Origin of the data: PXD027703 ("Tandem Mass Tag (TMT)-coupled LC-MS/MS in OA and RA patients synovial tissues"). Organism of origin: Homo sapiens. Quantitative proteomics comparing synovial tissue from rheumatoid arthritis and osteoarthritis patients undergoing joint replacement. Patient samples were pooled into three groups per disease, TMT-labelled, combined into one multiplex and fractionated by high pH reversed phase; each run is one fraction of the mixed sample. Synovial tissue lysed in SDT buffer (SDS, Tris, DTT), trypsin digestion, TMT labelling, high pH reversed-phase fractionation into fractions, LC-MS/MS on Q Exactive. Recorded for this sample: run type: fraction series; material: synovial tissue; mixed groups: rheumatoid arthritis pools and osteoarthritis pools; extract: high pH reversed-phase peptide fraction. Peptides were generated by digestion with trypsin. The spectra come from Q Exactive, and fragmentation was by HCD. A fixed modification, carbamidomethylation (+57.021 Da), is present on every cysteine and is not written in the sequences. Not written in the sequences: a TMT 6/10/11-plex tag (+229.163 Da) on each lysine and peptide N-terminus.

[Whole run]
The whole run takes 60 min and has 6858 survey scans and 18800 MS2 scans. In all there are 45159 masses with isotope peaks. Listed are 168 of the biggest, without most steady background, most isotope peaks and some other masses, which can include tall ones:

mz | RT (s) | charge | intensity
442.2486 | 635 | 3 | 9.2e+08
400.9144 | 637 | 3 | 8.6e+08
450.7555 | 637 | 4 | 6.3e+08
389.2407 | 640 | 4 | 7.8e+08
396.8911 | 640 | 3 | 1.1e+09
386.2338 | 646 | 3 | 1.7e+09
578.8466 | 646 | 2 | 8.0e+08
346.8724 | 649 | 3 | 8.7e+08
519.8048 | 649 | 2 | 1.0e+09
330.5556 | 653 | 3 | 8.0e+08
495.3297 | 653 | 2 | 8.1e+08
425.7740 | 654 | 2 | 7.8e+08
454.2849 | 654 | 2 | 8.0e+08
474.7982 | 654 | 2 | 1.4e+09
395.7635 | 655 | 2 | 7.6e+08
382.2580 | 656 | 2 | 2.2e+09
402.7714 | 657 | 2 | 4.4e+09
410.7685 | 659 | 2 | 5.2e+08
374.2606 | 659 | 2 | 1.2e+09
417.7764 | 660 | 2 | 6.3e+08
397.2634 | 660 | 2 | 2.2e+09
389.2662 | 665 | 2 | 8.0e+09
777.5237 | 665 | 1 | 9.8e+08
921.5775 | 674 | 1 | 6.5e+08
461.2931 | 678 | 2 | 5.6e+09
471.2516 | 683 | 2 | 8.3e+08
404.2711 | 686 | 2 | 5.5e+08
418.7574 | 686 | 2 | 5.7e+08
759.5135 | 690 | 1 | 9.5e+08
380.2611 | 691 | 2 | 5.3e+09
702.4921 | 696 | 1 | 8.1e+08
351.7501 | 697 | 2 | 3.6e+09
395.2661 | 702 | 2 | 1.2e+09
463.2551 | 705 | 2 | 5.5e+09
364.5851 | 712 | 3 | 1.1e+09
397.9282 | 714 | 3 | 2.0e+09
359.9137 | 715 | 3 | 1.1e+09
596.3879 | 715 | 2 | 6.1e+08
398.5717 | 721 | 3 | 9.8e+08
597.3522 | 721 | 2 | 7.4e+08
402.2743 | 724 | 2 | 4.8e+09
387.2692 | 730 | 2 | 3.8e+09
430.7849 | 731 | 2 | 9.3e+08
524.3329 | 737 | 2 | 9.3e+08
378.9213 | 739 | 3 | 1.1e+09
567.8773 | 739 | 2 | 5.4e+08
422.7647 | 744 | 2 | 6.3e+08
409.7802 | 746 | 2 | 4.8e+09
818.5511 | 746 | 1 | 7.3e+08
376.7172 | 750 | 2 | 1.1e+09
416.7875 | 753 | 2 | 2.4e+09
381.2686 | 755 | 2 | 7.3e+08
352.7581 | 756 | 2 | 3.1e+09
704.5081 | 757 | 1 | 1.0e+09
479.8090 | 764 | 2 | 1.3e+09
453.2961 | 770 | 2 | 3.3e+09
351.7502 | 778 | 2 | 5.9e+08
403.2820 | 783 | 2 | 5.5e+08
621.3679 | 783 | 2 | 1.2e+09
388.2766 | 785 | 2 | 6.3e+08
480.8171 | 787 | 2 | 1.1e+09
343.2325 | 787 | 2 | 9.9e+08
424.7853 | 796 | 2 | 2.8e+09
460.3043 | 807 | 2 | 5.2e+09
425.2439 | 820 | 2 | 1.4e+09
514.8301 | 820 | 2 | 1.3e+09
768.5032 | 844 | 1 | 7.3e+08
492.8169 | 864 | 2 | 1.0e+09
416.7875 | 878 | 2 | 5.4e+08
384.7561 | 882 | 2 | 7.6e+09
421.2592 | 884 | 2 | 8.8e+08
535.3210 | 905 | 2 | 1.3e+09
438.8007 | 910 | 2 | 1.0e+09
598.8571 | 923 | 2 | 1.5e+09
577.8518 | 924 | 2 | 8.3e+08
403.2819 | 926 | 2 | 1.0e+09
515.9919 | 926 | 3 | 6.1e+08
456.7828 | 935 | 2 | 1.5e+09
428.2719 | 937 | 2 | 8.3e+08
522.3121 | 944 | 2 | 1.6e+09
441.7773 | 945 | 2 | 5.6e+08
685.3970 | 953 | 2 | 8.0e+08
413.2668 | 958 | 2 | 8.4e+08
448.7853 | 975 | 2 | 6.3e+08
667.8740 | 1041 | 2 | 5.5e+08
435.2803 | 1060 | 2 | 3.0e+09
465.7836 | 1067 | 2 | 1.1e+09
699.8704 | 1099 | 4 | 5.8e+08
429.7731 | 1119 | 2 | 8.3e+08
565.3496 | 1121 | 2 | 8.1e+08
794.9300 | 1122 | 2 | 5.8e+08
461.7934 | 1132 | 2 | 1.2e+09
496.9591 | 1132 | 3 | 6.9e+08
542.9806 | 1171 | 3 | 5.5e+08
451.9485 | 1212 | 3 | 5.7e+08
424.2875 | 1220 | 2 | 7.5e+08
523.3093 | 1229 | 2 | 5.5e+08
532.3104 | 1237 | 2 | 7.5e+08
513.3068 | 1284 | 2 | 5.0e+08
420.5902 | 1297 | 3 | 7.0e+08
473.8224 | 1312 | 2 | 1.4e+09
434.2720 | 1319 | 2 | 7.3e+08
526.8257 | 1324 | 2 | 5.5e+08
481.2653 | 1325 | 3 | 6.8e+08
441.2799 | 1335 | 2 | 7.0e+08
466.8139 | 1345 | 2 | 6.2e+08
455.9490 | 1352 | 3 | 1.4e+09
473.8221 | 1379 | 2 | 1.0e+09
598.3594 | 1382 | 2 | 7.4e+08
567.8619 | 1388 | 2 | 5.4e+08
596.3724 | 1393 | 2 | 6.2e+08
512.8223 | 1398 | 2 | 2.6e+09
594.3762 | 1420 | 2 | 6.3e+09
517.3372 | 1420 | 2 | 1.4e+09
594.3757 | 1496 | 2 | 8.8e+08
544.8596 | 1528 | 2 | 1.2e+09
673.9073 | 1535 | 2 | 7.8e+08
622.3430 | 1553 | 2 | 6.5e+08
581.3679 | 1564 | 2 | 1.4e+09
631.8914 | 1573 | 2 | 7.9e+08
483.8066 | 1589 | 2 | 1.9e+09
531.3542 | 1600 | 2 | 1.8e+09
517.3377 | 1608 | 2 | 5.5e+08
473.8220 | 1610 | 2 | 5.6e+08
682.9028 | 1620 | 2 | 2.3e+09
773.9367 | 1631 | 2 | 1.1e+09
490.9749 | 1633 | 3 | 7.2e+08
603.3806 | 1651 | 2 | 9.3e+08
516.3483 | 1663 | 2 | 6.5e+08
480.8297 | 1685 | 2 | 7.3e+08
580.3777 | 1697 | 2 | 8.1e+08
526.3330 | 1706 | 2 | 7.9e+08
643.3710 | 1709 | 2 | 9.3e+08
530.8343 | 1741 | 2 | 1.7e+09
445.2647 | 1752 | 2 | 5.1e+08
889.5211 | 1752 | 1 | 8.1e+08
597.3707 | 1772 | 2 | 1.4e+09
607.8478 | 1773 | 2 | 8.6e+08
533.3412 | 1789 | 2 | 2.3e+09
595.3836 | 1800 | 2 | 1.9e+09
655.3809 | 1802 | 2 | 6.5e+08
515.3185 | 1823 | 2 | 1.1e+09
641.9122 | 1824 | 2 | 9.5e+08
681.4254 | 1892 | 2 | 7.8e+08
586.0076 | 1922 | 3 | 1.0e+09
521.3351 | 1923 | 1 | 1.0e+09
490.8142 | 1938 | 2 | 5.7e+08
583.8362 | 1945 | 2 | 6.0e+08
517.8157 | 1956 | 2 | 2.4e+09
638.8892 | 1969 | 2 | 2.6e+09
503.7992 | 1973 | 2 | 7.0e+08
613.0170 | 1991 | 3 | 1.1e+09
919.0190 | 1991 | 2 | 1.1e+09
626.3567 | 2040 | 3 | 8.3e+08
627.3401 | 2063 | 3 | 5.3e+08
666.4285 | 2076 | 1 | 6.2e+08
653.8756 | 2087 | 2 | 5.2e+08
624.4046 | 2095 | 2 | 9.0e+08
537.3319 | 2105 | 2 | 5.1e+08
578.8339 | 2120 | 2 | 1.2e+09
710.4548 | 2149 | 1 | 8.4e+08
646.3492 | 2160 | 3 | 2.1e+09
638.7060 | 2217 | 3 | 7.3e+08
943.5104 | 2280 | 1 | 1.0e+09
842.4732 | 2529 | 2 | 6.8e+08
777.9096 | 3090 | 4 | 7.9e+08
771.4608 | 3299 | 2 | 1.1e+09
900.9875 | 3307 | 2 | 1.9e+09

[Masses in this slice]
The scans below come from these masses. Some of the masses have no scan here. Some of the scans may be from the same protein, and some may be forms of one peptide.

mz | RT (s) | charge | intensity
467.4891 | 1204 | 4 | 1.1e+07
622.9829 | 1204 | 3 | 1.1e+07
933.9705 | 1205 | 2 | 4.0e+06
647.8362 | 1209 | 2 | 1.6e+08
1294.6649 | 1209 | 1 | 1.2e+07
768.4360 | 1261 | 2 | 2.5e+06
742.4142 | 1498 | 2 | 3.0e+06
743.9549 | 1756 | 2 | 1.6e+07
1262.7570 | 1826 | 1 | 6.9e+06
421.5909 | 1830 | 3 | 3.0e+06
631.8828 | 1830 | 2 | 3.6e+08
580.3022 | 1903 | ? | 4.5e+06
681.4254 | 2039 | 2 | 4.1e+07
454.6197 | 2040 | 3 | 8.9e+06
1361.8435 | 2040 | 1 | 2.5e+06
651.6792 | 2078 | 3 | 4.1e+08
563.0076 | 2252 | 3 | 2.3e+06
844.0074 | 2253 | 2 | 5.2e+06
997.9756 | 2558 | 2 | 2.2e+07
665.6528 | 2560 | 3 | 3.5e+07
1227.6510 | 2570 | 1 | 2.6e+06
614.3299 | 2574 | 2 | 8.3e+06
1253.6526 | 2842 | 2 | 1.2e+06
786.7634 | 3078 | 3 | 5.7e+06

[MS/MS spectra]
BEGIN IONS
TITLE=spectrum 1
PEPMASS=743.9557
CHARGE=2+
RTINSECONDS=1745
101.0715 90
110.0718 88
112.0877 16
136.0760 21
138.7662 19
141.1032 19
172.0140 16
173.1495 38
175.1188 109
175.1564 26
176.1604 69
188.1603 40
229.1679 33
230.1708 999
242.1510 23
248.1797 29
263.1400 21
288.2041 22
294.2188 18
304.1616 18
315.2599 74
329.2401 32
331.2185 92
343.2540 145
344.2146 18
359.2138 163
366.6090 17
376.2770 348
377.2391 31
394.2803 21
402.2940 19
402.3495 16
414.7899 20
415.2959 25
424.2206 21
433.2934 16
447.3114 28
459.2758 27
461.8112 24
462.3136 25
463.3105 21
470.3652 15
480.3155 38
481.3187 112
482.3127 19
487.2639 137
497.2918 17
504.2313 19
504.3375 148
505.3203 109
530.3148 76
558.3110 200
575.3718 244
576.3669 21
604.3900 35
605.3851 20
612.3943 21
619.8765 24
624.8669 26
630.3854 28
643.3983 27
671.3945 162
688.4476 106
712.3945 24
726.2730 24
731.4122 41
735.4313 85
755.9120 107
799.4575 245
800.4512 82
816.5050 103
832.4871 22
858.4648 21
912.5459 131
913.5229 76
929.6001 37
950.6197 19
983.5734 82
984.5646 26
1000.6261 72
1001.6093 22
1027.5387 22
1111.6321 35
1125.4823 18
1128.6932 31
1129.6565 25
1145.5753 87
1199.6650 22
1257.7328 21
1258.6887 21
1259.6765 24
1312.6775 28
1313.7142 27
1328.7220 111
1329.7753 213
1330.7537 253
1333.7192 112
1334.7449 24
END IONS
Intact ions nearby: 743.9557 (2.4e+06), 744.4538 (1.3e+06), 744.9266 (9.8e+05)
Candidates:
#1 EQALQLAQK - 99%
Source protein: Succinate--CoA ligase [ADP-forming] subunit beta, mitochondrial (SUCLA2, Q9P2R7)
Assigned peaks: 101.0715 (Imm-Q), 230.1708 (cleaved tag), 331.2185 (a1), 359.2138 (b1), 376.2770 (y1), 459.2758 (a2), 487.2639 (b2), 504.3375 (y2), 530.3148 (a3), 558.3110 (b3), 575.3718 (y3), 643.3983 (a4), 671.3945 (b4), 688.4476 (y4), 735.4313 (prec-NH3 2+), 799.4575 (b5), 816.5050 (y5), 912.5459 (b6), 929.6001 (y6), 983.5734 (b7), 1000.6261 (y7), 1111.6321 (b8), 1128.6932 (y8)

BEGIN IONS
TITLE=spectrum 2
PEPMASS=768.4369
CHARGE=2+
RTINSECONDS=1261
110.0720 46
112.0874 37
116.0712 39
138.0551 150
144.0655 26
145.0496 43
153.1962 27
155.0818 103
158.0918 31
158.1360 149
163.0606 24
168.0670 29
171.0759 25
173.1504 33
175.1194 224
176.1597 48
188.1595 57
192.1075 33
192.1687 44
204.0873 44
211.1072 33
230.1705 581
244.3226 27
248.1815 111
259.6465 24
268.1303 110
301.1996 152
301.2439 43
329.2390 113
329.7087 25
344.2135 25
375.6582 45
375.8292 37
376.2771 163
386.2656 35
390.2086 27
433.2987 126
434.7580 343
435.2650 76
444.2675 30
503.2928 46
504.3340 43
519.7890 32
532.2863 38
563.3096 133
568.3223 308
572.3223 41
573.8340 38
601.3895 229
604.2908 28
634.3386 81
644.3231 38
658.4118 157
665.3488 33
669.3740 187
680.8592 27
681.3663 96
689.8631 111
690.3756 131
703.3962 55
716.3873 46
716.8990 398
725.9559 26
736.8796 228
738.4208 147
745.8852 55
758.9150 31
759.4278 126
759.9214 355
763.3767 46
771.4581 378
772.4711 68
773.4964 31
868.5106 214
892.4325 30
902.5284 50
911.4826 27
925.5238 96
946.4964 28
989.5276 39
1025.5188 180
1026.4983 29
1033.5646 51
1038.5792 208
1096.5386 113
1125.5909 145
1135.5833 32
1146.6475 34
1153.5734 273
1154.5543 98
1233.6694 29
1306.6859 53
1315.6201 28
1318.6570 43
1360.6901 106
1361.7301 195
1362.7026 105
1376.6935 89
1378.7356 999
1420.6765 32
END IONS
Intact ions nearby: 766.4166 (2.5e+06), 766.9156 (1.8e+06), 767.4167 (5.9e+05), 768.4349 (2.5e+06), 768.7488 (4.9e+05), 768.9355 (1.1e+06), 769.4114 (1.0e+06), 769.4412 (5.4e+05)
Candidates:
#1 GKEEMLSQR - 90%
Source protein: Alpha-actinin-3 (ACTN3, Q08043)
Assigned peaks: 112.0874 (Imm-R-NH3), 158.0918 (y1-NH3), 175.1194 (y1), 230.1705 (cleaved tag), 390.2086 (y3), 503.2928 (y4), 573.8340 (b6 2+), 634.3386 (y5), 681.3663 (b8 2+), 759.4278 (prec-H2O 2+), 759.9214 (prec-NH3 2+), 763.3767 (y6), 773.4964 (b3), 892.4325 (y7), 902.5284 (b4), 1033.5646 (b5), 1146.6475 (b6), 1233.6694 (b7), 1361.7301 (b8)

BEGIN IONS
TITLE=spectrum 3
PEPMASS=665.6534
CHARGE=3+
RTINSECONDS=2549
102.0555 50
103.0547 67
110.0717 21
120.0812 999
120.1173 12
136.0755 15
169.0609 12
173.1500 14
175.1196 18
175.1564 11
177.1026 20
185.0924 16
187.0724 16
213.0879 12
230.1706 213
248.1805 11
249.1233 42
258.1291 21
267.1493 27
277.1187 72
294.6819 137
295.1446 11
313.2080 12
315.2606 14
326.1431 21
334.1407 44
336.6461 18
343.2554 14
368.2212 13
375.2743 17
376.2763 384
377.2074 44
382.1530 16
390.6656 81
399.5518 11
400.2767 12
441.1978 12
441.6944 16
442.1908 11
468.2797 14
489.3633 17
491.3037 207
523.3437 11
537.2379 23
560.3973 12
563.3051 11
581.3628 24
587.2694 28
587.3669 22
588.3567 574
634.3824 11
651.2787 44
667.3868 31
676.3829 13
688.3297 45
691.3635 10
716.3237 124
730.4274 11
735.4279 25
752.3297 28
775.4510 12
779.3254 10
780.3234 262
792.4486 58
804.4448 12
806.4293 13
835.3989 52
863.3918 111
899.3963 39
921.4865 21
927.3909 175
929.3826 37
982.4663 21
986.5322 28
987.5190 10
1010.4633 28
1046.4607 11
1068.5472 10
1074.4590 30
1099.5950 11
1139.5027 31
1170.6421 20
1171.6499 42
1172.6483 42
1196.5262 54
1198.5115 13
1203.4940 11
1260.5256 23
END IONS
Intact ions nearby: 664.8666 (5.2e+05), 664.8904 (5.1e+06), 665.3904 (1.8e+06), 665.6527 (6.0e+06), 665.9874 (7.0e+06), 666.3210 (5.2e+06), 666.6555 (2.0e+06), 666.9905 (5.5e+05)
Candidates:
#1 M[Oxidation]CNEFFEGFPDK - 99%
Source protein: Protein S100-A4 (S100A4, P26447)
Assigned peaks: 102.0555 (Imm-E), 120.0812 (Imm-F), 169.0609 (internal EG-H2O), 185.0924 (internal PD-CO), 187.0724 (internal EG), 213.0879 (internal PD), 230.1706 (cleaved tag), 249.1233 (internal EF-CO), 267.1493 (internal FF-CO), 277.1187 (internal EF), 294.6819 (y3 2+), 295.1446 (internal FF), 334.1407 (internal FEG), 368.2212 (y4 2+), 376.2763 (y1), 377.2074 (b1), 491.3037 (y2), 537.2379 (b2), 588.3567 (y3), 651.2787 (b3), 716.3237 (b4-CH4SO), 735.4279 (y4), 752.3297 (a4), 780.3234 (b4), 792.4486 (y5), 863.3918 (b5-CH4SO), 899.3963 (a5), 921.4865 (y6), 927.3909 (b5), 1010.4633 (b6-CH4SO), 1046.4607 (a6), 1068.5472 (y7), 1074.4590 (b6), 1139.5027 (b7-CH4SO), 1196.5262 (b8-CH4SO), 1203.4940 (b7), 1260.5256 (b8)

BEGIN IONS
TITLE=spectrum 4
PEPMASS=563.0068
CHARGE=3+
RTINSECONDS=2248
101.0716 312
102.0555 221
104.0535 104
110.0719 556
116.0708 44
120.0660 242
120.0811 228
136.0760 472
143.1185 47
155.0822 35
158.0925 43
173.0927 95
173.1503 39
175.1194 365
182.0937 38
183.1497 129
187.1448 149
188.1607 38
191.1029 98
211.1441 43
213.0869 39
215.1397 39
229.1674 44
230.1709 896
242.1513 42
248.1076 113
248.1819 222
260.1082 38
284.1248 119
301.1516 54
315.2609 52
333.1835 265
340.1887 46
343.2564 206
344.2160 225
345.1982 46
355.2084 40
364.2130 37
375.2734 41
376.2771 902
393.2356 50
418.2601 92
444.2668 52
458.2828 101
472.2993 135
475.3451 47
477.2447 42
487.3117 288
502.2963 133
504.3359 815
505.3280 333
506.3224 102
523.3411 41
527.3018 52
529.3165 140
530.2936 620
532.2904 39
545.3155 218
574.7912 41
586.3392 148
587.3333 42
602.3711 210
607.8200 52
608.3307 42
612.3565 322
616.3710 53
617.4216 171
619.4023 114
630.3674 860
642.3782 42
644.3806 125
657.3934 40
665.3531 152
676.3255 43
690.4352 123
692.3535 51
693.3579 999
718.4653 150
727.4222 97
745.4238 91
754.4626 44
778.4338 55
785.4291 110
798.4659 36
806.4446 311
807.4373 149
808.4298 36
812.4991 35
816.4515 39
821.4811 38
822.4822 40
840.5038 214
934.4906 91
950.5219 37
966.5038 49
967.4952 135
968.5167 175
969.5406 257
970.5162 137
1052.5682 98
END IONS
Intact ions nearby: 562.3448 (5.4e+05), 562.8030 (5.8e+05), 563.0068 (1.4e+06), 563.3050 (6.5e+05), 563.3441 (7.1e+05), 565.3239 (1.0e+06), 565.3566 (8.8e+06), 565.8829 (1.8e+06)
Candidates:
#1 IEGTPLETIQK - 99%
Source protein: NADH dehydrogenase [ubiquinone] 1 beta subcomplex subunit 3 (NDUFB3, O43676)
Assigned peaks: 101.0716 (Imm-Q), 102.0555 (Imm-E), 230.1709 (cleaved tag), 315.2609 (a1), 340.1887 (internal PLE), 343.2564 (b1), 376.2771 (y1), 472.2993 (b2), 487.3117 (y2-NH3), 504.3359 (y2), 529.3165 (b3), 602.3711 (a4), 612.3565 (b4-H2O), 617.4216 (y3), 630.3674 (b4), 718.4653 (y4), 727.4222 (b5), 840.5038 (b6), 969.5406 (b7)

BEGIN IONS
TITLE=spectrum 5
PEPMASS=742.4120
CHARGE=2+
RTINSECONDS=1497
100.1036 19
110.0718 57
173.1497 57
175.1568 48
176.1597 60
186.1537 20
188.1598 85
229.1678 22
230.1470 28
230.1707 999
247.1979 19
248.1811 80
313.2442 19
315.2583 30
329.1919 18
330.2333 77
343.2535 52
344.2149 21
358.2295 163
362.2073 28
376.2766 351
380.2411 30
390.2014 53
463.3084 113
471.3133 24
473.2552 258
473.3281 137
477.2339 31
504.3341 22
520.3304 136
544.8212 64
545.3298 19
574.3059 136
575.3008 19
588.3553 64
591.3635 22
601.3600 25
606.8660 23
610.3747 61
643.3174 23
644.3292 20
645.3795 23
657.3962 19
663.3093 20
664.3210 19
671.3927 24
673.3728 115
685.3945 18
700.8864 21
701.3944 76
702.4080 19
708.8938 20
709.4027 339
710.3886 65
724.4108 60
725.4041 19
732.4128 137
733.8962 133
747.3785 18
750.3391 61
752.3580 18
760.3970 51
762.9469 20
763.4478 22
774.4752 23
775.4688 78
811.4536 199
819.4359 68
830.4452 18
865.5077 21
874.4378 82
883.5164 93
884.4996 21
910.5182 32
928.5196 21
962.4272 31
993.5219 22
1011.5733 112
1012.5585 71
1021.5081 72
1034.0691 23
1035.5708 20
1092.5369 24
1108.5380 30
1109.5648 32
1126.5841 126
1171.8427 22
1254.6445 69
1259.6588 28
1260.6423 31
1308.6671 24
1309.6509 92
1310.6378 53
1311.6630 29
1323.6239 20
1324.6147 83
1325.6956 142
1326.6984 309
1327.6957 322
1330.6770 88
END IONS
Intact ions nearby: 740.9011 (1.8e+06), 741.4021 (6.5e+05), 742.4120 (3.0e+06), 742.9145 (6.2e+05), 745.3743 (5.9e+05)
Candidates:
#1 QDTVSNFSK - 99%
Source protein: Carnitine O-acetyltransferase (CRAT, P43155)
Assigned peaks: 230.1707 (cleaved tag), 330.2333 (a1), 358.2295 (b1), 376.2766 (y1), 463.3084 (y2), 473.2552 (b2), 574.3059 (b3), 610.3747 (y3), 645.3795 (a4), 673.3728 (b4), 724.4108 (y4), 732.4128 (a5), 733.8962 (prec-NH3 2+), 760.3970 (b5), 811.4536 (y5), 874.4378 (b6), 910.5182 (y6), 993.5219 (a7), 1011.5733 (y7), 1021.5081 (b7), 1108.5380 (b8), 1109.5648 (y8-NH3), 1126.5841 (y8)

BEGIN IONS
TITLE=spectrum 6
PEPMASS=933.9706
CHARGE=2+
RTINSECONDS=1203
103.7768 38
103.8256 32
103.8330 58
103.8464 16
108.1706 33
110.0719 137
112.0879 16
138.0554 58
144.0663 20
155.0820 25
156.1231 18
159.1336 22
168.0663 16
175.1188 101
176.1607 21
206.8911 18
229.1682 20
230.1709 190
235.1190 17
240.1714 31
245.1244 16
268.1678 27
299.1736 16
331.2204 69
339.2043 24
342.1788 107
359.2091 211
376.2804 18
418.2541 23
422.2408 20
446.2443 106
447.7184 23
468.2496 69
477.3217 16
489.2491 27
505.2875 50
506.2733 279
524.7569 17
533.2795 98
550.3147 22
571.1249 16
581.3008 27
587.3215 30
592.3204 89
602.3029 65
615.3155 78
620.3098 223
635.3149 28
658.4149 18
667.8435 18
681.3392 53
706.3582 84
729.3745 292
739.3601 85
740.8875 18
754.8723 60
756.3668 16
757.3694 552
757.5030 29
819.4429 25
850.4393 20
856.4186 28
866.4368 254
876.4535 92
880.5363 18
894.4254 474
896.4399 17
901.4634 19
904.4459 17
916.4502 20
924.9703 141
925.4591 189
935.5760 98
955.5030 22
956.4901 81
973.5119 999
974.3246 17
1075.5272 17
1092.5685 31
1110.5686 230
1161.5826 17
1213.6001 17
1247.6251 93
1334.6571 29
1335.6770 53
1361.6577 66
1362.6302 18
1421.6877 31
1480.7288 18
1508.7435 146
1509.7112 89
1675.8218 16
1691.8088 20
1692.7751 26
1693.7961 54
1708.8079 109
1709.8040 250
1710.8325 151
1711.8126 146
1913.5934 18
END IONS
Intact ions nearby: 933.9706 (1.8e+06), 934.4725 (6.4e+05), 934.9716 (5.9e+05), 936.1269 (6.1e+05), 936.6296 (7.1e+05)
Candidates:
#1 ESSSHHPGIAEFPSR - 99%
Source protein: Fibrinogen alpha chain (FGA, P02671)
Assigned peaks: 110.0719 (Imm-H), 112.0879 (Imm-R-NH3), 155.0820 (internal PG), 175.1188 (y1), 230.1709 (cleaved tag), 235.1190 (internal HP), 245.1244 (y2-NH3), 268.1678 (internal PGI), 331.2204 (a1), 339.2043 (internal PGIA), 342.1788 (y3-NH3), 359.2091 (b1), 418.2541 (a2), 446.2443 (b2), 468.2496 (internal PGIAE), 489.2491 (y4-NH3), 505.2875 (a3), 506.2733 (y4), 524.7569 (b8 2+), 533.2795 (b3), 581.3008 (b9 2+), 602.3029 (b4-H2O), 615.3155 (y11-H2O 2+), 620.3098 (b4), 635.3149 (y5), 667.8435 (y12 2+), 681.3392 (b11 2+), 706.3582 (y6), 729.3745 (a5), 739.3601 (b5-H2O), 754.8723 (b12 2+), 757.3694 (b5), 819.4429 (y7), 866.4368 (a6), 876.4535 (y8), 894.4254 (b6), 924.9703 (prec-H2O 2+), 925.4591 (prec-NH3 2+), 955.5030 (y9-H2O), 956.4901 (y9-NH3), 973.5119 (y9), 1092.5685 (y10-H2O), 1110.5686 (y10), 1161.5826 (b9), 1247.6251 (y11), 1334.6571 (y12), 1361.6577 (b11), 1421.6877 (y13), 1508.7435 (b12)

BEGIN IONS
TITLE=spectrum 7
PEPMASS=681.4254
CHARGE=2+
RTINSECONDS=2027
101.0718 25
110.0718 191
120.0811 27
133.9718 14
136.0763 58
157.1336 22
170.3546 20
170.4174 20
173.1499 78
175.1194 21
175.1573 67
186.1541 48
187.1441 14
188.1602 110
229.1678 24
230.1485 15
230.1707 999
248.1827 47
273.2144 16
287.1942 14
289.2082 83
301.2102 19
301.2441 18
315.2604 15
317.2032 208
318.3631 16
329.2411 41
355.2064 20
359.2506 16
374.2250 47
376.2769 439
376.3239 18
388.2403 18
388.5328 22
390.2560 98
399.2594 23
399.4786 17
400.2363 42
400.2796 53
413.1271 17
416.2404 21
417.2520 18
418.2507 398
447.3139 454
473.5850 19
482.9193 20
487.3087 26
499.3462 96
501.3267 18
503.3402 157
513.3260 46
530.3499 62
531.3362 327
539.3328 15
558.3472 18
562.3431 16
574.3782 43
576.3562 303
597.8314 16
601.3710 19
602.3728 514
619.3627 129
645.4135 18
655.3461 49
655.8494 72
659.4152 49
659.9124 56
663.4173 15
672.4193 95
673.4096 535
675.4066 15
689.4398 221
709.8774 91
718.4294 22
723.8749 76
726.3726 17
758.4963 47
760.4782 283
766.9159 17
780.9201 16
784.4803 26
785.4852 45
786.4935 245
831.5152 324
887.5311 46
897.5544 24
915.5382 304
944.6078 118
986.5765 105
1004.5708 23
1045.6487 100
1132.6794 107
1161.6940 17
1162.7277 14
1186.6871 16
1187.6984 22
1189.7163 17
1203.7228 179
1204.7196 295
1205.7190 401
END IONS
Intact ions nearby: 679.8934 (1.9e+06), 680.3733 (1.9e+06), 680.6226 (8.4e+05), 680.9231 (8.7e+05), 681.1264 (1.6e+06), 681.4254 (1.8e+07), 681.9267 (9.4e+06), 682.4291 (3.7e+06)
Candidates:
#1 STIAALEAK - 99%
Source protein: Myosin-11 (MYH11, P35749)
Assigned peaks: 230.1707 (cleaved tag), 289.2082 (a1), 317.2032 (b1), 359.2506 (y1-NH3), 376.2769 (y1), 390.2560 (a2), 400.2363 (b2-H2O), 418.2507 (b2), 447.3139 (y2), 503.3402 (a3), 513.3260 (b3-H2O), 531.3362 (b3), 558.3472 (y3-H2O), 574.3782 (a4), 576.3562 (y3), 602.3728 (b4), 645.4135 (a5), 672.4193 (prec-H2O 2+), 673.4096 (b5), 689.4398 (y4), 758.4963 (a6), 760.4782 (y5), 786.4935 (b6), 831.5152 (y6), 915.5382 (b7), 944.6078 (y7), 986.5765 (b8), 1045.6487 (y8)

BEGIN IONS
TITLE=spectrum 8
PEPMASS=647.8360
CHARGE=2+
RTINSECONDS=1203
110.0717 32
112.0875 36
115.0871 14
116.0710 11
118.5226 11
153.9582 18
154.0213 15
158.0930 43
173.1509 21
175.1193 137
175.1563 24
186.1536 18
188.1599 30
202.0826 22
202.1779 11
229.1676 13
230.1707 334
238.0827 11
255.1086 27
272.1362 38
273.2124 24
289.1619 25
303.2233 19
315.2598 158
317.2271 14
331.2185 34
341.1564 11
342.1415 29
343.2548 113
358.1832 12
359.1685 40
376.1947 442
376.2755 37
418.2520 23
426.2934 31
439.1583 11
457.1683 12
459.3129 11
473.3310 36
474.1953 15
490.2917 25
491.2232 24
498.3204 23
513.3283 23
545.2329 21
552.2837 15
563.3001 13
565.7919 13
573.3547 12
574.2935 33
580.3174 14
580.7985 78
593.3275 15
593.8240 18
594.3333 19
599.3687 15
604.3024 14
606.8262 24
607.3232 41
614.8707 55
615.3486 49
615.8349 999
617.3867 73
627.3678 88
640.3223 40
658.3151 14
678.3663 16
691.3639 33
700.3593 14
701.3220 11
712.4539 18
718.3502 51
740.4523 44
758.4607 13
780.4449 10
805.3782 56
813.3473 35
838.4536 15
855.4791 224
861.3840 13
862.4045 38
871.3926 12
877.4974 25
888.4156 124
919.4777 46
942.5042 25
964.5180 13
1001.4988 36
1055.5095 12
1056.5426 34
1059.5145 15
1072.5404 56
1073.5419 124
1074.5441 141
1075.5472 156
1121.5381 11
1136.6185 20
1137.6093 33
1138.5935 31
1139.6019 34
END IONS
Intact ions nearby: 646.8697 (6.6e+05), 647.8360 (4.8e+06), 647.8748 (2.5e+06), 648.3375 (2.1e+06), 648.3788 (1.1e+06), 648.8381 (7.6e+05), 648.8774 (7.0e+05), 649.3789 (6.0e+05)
Candidates:
#1 LM[Oxidation]SNLDSNR - 99%
Source protein: Protein S100-A4 (S100A4, P26447)
Assigned peaks: 112.0875 (Imm-R-NH3), 158.0930 (y1-NH3), 175.1193 (y1), 230.1707 (cleaved tag), 272.1362 (y2-NH3), 289.1619 (y2), 315.2598 (a1), 343.2548 (b1), 358.1832 (y3-H2O), 359.1685 (y3-NH3), 376.1947 (y3), 426.2934 (b2-CH4SO), 474.1953 (y4-NH3), 490.2917 (b2), 491.2232 (y4), 513.3283 (b3-CH4SO), 604.3024 (y5), 615.8349 (prec-CH4SO 2+), 627.3678 (b4-CH4SO), 691.3639 (b4), 701.3220 (y6-NH3), 718.3502 (y6), 740.4523 (b5-CH4SO), 805.3782 (y7), 855.4791 (b6-CH4SO), 888.4156 (y8-CH4SO), 919.4777 (b6)

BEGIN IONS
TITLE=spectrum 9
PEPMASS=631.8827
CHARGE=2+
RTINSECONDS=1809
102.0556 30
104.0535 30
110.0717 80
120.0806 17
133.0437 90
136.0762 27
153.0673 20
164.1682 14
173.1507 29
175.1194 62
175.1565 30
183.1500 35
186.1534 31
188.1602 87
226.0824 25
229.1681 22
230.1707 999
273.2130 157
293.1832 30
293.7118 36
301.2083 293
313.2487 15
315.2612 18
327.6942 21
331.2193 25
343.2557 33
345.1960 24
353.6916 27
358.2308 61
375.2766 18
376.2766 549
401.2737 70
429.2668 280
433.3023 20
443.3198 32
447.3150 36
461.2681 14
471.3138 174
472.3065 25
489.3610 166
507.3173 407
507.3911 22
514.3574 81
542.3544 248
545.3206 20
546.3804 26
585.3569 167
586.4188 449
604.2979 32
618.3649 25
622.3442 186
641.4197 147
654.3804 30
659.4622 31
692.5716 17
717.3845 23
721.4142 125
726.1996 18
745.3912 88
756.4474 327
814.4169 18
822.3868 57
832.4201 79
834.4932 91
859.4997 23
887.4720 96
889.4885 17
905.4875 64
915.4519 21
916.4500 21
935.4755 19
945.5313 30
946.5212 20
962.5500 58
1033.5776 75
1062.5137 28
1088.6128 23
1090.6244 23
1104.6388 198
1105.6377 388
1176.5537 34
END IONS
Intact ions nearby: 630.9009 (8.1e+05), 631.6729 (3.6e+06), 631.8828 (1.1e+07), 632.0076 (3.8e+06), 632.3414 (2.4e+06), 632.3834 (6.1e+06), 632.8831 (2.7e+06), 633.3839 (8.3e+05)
Candidates:
#1 AQLVDMK - 99%
Source protein: Fibrinogen alpha chain (FGA, P02671)
Assigned peaks: 104.0535 (Imm-M), 230.1707 (cleaved tag), 273.2130 (a1), 301.2083 (b1), 376.2766 (y1), 401.2737 (a2), 429.2668 (b2), 507.3173 (y2), 514.3574 (a3), 542.3544 (b3), 622.3442 (y3), 641.4197 (b4), 721.4142 (y4), 756.4474 (b5), 834.4932 (y5), 945.5313 (y6-NH3), 962.5500 (y6)
Probable second peptide in the scan: AGLNCSTENMPIK [z=3] - 358.2308 (b2), 471.3138 (b3), 489.3610 (y2), 585.3569 (b4), 745.3912 (b5), 832.4201 (b6), 1062.5137 (b8), 1176.5537 (b9)

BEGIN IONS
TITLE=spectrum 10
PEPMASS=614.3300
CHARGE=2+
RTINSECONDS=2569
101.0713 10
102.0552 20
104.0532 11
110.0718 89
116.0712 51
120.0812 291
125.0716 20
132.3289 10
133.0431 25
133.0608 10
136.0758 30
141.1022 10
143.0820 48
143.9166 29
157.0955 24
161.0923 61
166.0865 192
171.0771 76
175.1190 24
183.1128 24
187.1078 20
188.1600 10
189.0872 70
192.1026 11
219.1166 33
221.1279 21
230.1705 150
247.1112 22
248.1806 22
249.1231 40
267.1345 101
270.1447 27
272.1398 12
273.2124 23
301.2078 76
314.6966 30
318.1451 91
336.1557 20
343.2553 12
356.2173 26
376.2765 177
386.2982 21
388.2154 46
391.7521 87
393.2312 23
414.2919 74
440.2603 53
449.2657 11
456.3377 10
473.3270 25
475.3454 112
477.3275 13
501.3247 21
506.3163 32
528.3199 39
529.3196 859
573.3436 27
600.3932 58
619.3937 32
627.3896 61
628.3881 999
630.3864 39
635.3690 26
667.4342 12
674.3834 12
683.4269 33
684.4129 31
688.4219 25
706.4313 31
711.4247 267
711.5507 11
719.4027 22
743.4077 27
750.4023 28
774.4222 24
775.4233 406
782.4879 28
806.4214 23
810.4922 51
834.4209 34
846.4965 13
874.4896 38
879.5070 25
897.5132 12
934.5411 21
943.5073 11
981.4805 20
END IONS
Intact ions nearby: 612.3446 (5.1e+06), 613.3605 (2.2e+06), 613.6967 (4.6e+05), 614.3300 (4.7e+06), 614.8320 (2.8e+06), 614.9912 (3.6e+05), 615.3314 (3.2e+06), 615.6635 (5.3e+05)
Candidates:
#1 ALDVM[Oxidation]VSTF - 99%
Source protein: Protein S100-A4 (S100A4, P26447)
Assigned peaks: 104.0532 (Imm-M), 120.0812 (Imm-F), 161.0923 (internal ST-CO), 166.0865 (y1), 171.0771 (internal ST-H2O), 187.1078 (internal VS), 189.0872 (internal ST), 219.1166 (internal VM[Oxidation]-CO), 230.1705 (cleaved tag), 247.1112 (internal VM[Oxidation]), 249.1231 (y2-H2O), 267.1345 (y2), 273.2124 (a1), 301.2078 (b1), 336.1557 (y3-H2O), 386.2982 (a2), 414.2919 (b2), 501.3247 (a3), 529.3196 (b3), 600.3932 (a4), 628.3881 (b4), 711.4247 (b5-CH4SO), 775.4233 (b5), 810.4922 (b6-CH4SO), 846.4965 (a6), 874.4896 (b6), 943.5073 (b7-H2O)

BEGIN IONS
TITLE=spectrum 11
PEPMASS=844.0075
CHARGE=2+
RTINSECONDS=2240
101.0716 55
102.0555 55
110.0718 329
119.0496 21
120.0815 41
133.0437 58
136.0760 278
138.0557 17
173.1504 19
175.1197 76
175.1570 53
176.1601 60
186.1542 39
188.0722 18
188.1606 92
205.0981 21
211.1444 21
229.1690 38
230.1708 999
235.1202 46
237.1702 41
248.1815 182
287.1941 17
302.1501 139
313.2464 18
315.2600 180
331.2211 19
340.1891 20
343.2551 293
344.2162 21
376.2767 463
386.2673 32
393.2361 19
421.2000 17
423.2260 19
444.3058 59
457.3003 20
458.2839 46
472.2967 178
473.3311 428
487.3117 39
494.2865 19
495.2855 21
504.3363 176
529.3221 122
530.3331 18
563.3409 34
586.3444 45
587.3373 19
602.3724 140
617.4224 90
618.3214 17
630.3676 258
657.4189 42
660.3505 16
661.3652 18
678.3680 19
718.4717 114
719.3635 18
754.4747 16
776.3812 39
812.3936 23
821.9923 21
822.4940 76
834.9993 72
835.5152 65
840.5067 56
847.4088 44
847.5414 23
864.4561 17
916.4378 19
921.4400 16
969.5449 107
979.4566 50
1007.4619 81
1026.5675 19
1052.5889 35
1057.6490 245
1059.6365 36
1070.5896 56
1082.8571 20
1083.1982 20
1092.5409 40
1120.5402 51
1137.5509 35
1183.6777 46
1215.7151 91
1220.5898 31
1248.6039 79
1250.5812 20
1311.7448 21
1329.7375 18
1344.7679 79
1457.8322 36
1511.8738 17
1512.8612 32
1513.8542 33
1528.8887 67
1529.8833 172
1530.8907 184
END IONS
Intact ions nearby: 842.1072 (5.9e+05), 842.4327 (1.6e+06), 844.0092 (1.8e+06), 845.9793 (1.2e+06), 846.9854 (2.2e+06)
The same neutral mass as scan 4, at another charge and at about the same time. Recurring here: that scan's b3, b4, b6, b7, y1, y2, y3 and y4.
Candidates:
#1 IEGTPLETIQK - 99%
Source protein: NADH dehydrogenase [ubiquinone] 1 beta subcomplex subunit 3 (NDUFB3, O43676)
Assigned peaks: 101.0716 (Imm-Q), 102.0555 (Imm-E), 230.1708 (cleaved tag), 315.2600 (a1), 340.1891 (internal PLE), 343.2551 (b1), 376.2767 (y1), 444.3058 (a2), 472.2967 (b2), 487.3117 (y2-NH3), 504.3363 (y2), 529.3221 (b3), 602.3724 (a4), 617.4224 (y3), 630.3676 (b4), 718.4717 (y4), 822.4940 (b6-H2O), 834.9993 (prec-H2O 2+), 840.5067 (b6), 969.5449 (b7), 1052.5889 (b8-H2O), 1057.6490 (y7), 1070.5896 (b8), 1183.6777 (b9), 1215.7151 (y9), 1311.7448 (b10), 1344.7679 (y10)

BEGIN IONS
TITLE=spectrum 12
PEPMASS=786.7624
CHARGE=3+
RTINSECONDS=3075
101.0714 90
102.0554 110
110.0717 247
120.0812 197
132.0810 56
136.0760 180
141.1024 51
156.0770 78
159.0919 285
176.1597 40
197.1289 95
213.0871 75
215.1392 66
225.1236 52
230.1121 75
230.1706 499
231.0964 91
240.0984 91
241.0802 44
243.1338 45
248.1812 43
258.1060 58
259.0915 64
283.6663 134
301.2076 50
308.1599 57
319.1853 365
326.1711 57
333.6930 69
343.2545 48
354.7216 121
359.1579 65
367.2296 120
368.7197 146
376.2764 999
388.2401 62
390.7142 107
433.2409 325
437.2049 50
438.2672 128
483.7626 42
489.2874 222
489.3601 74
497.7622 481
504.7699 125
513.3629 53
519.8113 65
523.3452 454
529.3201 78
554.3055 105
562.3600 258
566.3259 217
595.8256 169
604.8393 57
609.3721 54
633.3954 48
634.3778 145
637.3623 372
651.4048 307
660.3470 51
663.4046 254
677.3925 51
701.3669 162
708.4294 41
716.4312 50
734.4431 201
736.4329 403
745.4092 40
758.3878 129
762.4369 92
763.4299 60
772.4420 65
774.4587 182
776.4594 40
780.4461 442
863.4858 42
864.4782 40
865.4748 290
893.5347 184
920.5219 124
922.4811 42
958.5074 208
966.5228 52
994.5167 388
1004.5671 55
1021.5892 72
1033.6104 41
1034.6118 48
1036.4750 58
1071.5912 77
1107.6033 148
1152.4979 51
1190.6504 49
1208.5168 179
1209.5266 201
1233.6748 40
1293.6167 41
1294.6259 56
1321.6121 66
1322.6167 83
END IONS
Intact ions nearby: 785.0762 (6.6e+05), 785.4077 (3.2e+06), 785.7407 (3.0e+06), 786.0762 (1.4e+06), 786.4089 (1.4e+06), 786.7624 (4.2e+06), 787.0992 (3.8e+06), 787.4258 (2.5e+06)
Candidates:
#1 HAQAVEELTEQLEQFK - 99%
Source protein: Myosin-11 (MYH11, P35749)
Assigned peaks: 101.0714 (Imm-Q), 102.0554 (Imm-E), 110.0717 (Imm-H), 120.0812 (Imm-F), 197.1289 (internal LT-H2O), 213.0871 (internal TE-H2O), 215.1392 (internal LT), 225.1236 (internal EL-H2O), 230.1706 (cleaved tag), 231.0964 (internal TE), 241.0802 (internal EE-H2O), 243.1338 (internal EL), 259.0915 (internal EE), 283.6663 (b3 2+), 319.1853 (b4 2+), 359.1579 (internal TEQ), 367.2296 (b1), 368.7197 (b5 2+), 376.2764 (y1), 433.2409 (b6 2+), 438.2672 (b2), 497.7622 (b7 2+), 523.3452 (y2), 554.3055 (b8 2+), 566.3259 (b3), 595.8256 (b9-H2O 2+), 609.3721 (a4), 633.3954 (y3-H2O), 634.3778 (y3-NH3), 637.3623 (b4), 651.4048 (y3), 660.3470 (b10-H2O 2+), 736.4329 (b5), 762.4369 (y4-H2O), 780.4461 (y4), 865.4748 (b6), 893.5347 (y5), 966.5228 (a7), 994.5167 (b7), 1004.5671 (y6-NH3), 1021.5892 (y6), 1107.6033 (b8), 1233.6748 (y8-H2O)

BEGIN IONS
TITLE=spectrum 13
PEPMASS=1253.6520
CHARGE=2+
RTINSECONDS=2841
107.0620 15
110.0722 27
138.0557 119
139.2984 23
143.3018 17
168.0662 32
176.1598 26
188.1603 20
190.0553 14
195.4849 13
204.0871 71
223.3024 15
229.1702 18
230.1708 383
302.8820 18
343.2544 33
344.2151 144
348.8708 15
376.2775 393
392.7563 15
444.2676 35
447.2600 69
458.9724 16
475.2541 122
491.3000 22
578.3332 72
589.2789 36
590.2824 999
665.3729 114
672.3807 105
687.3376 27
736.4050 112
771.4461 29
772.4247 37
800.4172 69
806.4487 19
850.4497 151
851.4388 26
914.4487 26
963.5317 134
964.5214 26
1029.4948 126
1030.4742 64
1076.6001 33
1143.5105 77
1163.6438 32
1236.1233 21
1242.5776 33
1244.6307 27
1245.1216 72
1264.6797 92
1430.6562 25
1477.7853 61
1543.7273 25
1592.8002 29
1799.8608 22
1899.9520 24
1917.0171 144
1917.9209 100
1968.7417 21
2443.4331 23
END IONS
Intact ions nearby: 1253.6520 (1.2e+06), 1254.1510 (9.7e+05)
Candidates:
#1 NMDPLNDNVTSLLNASSDK - 99%
Source protein: Myosin-11 (MYH11, P35749)
Assigned peaks: 230.1708 (cleaved tag), 344.2151 (b1), 376.2775 (y1), 447.2600 (a2), 475.2541 (b2), 491.3000 (y2), 578.3332 (y3), 590.2824 (b3), 665.3729 (y4), 687.3376 (b4), 736.4050 (y5), 772.4247 (a5), 800.4172 (b5), 850.4497 (y6), 914.4487 (b6), 963.5317 (y7), 1029.4948 (b7), 1076.6001 (y8), 1143.5105 (b8), 1163.6438 (y9), 1242.5776 (b9), 1244.6307 (prec-H2O 2+), 1245.1216 (prec-NH3 2+), 1264.6797 (y10), 1430.6562 (b11), 1477.7853 (y12), 1899.9520 (y16-NH3), 1917.0171 (y16)

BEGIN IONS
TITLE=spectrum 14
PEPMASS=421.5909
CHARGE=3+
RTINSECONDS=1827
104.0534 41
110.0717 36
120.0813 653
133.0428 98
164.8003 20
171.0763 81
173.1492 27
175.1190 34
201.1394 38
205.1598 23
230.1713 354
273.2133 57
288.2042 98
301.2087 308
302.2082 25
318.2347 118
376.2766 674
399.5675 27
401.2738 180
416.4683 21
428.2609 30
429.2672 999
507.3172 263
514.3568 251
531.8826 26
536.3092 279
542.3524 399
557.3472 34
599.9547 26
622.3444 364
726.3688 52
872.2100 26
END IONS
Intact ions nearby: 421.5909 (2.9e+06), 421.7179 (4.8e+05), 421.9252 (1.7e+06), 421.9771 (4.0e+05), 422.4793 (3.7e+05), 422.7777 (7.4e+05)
The same neutral mass as scan 9, at another charge and at about the same time. Shared peaks include scan 9's b1, b2, b3, y1, y2 and y3.
Candidates:
#1 AQLVDMK - 98%
Source protein: Fibrinogen alpha chain (FGA, P02671)
Assigned peaks: 104.0534 (Imm-M), 230.1713 (cleaved tag), 273.2133 (a1), 301.2087 (b1), 376.2766 (y1), 401.2738 (a2), 429.2672 (b2), 507.3172 (y2), 514.3568 (a3), 542.3524 (b3), 622.3444 (y3)

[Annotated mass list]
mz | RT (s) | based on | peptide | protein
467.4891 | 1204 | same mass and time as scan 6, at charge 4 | ESSSHHPGIAEFPSR | FGA
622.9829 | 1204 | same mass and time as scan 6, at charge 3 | ESSSHHPGIAEFPSR | FGA
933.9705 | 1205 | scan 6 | ESSSHHPGIAEFPSR | FGA
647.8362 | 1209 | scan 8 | LM[Oxidation]SNLDSNR | S100A4
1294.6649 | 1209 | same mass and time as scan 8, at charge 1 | LM[Oxidation]SNLDSNR | S100A4
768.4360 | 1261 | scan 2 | GKEEMLSQR | ACTN3
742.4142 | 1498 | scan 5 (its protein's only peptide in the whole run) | QDTVSNFSK | CRAT (rests on one peptide)
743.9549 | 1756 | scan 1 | EQALQLAQK | SUCLA2
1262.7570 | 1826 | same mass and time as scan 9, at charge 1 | AQLVDMK | FGA
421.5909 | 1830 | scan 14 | AQLVDMK | FGA
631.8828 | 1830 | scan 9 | AQLVDMK | FGA
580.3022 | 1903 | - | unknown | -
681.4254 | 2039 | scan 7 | STIAALEAK | MYH11
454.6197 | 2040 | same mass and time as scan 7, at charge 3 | STIAALEAK | MYH11
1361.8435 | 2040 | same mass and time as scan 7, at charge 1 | STIAALEAK | MYH11
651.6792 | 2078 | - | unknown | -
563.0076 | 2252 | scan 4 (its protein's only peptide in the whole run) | IEGTPLETIQK | NDUFB3 (rests on one peptide)
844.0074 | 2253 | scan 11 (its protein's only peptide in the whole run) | IEGTPLETIQK | NDUFB3 (rests on one peptide)
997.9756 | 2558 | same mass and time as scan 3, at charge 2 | M[Oxidation]CNEFFEGFPDK | S100A4
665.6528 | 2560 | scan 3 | M[Oxidation]CNEFFEGFPDK | S100A4
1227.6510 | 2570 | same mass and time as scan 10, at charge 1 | ALDVM[Oxidation]VSTF | S100A4
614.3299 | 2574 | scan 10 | ALDVM[Oxidation]VSTF | S100A4
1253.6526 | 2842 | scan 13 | NMDPLNDNVTSLLNASSDK | MYH11
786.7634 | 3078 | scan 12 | HAQAVEELTEQLEQFK | MYH11

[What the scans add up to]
- Scans 3, 8 and 10: 3 peptides of Protein S100-A4 (S100A4, P26447). These scans cover residues 8-16, 58-66 and 85-96 of its 101 residues.
- Scans 6, 9 and 14: 2 peptides of Fibrinogen alpha chain (FGA, P02671). These scans cover residues 161-167 and 559-573 of its 866 residues.
- Scans 7, 12 and 13: 3 peptides of Myosin-11 (MYH11, P35749). These scans cover residues 595-613, 1201-1216 and 1814-1822 of its 1972 residues.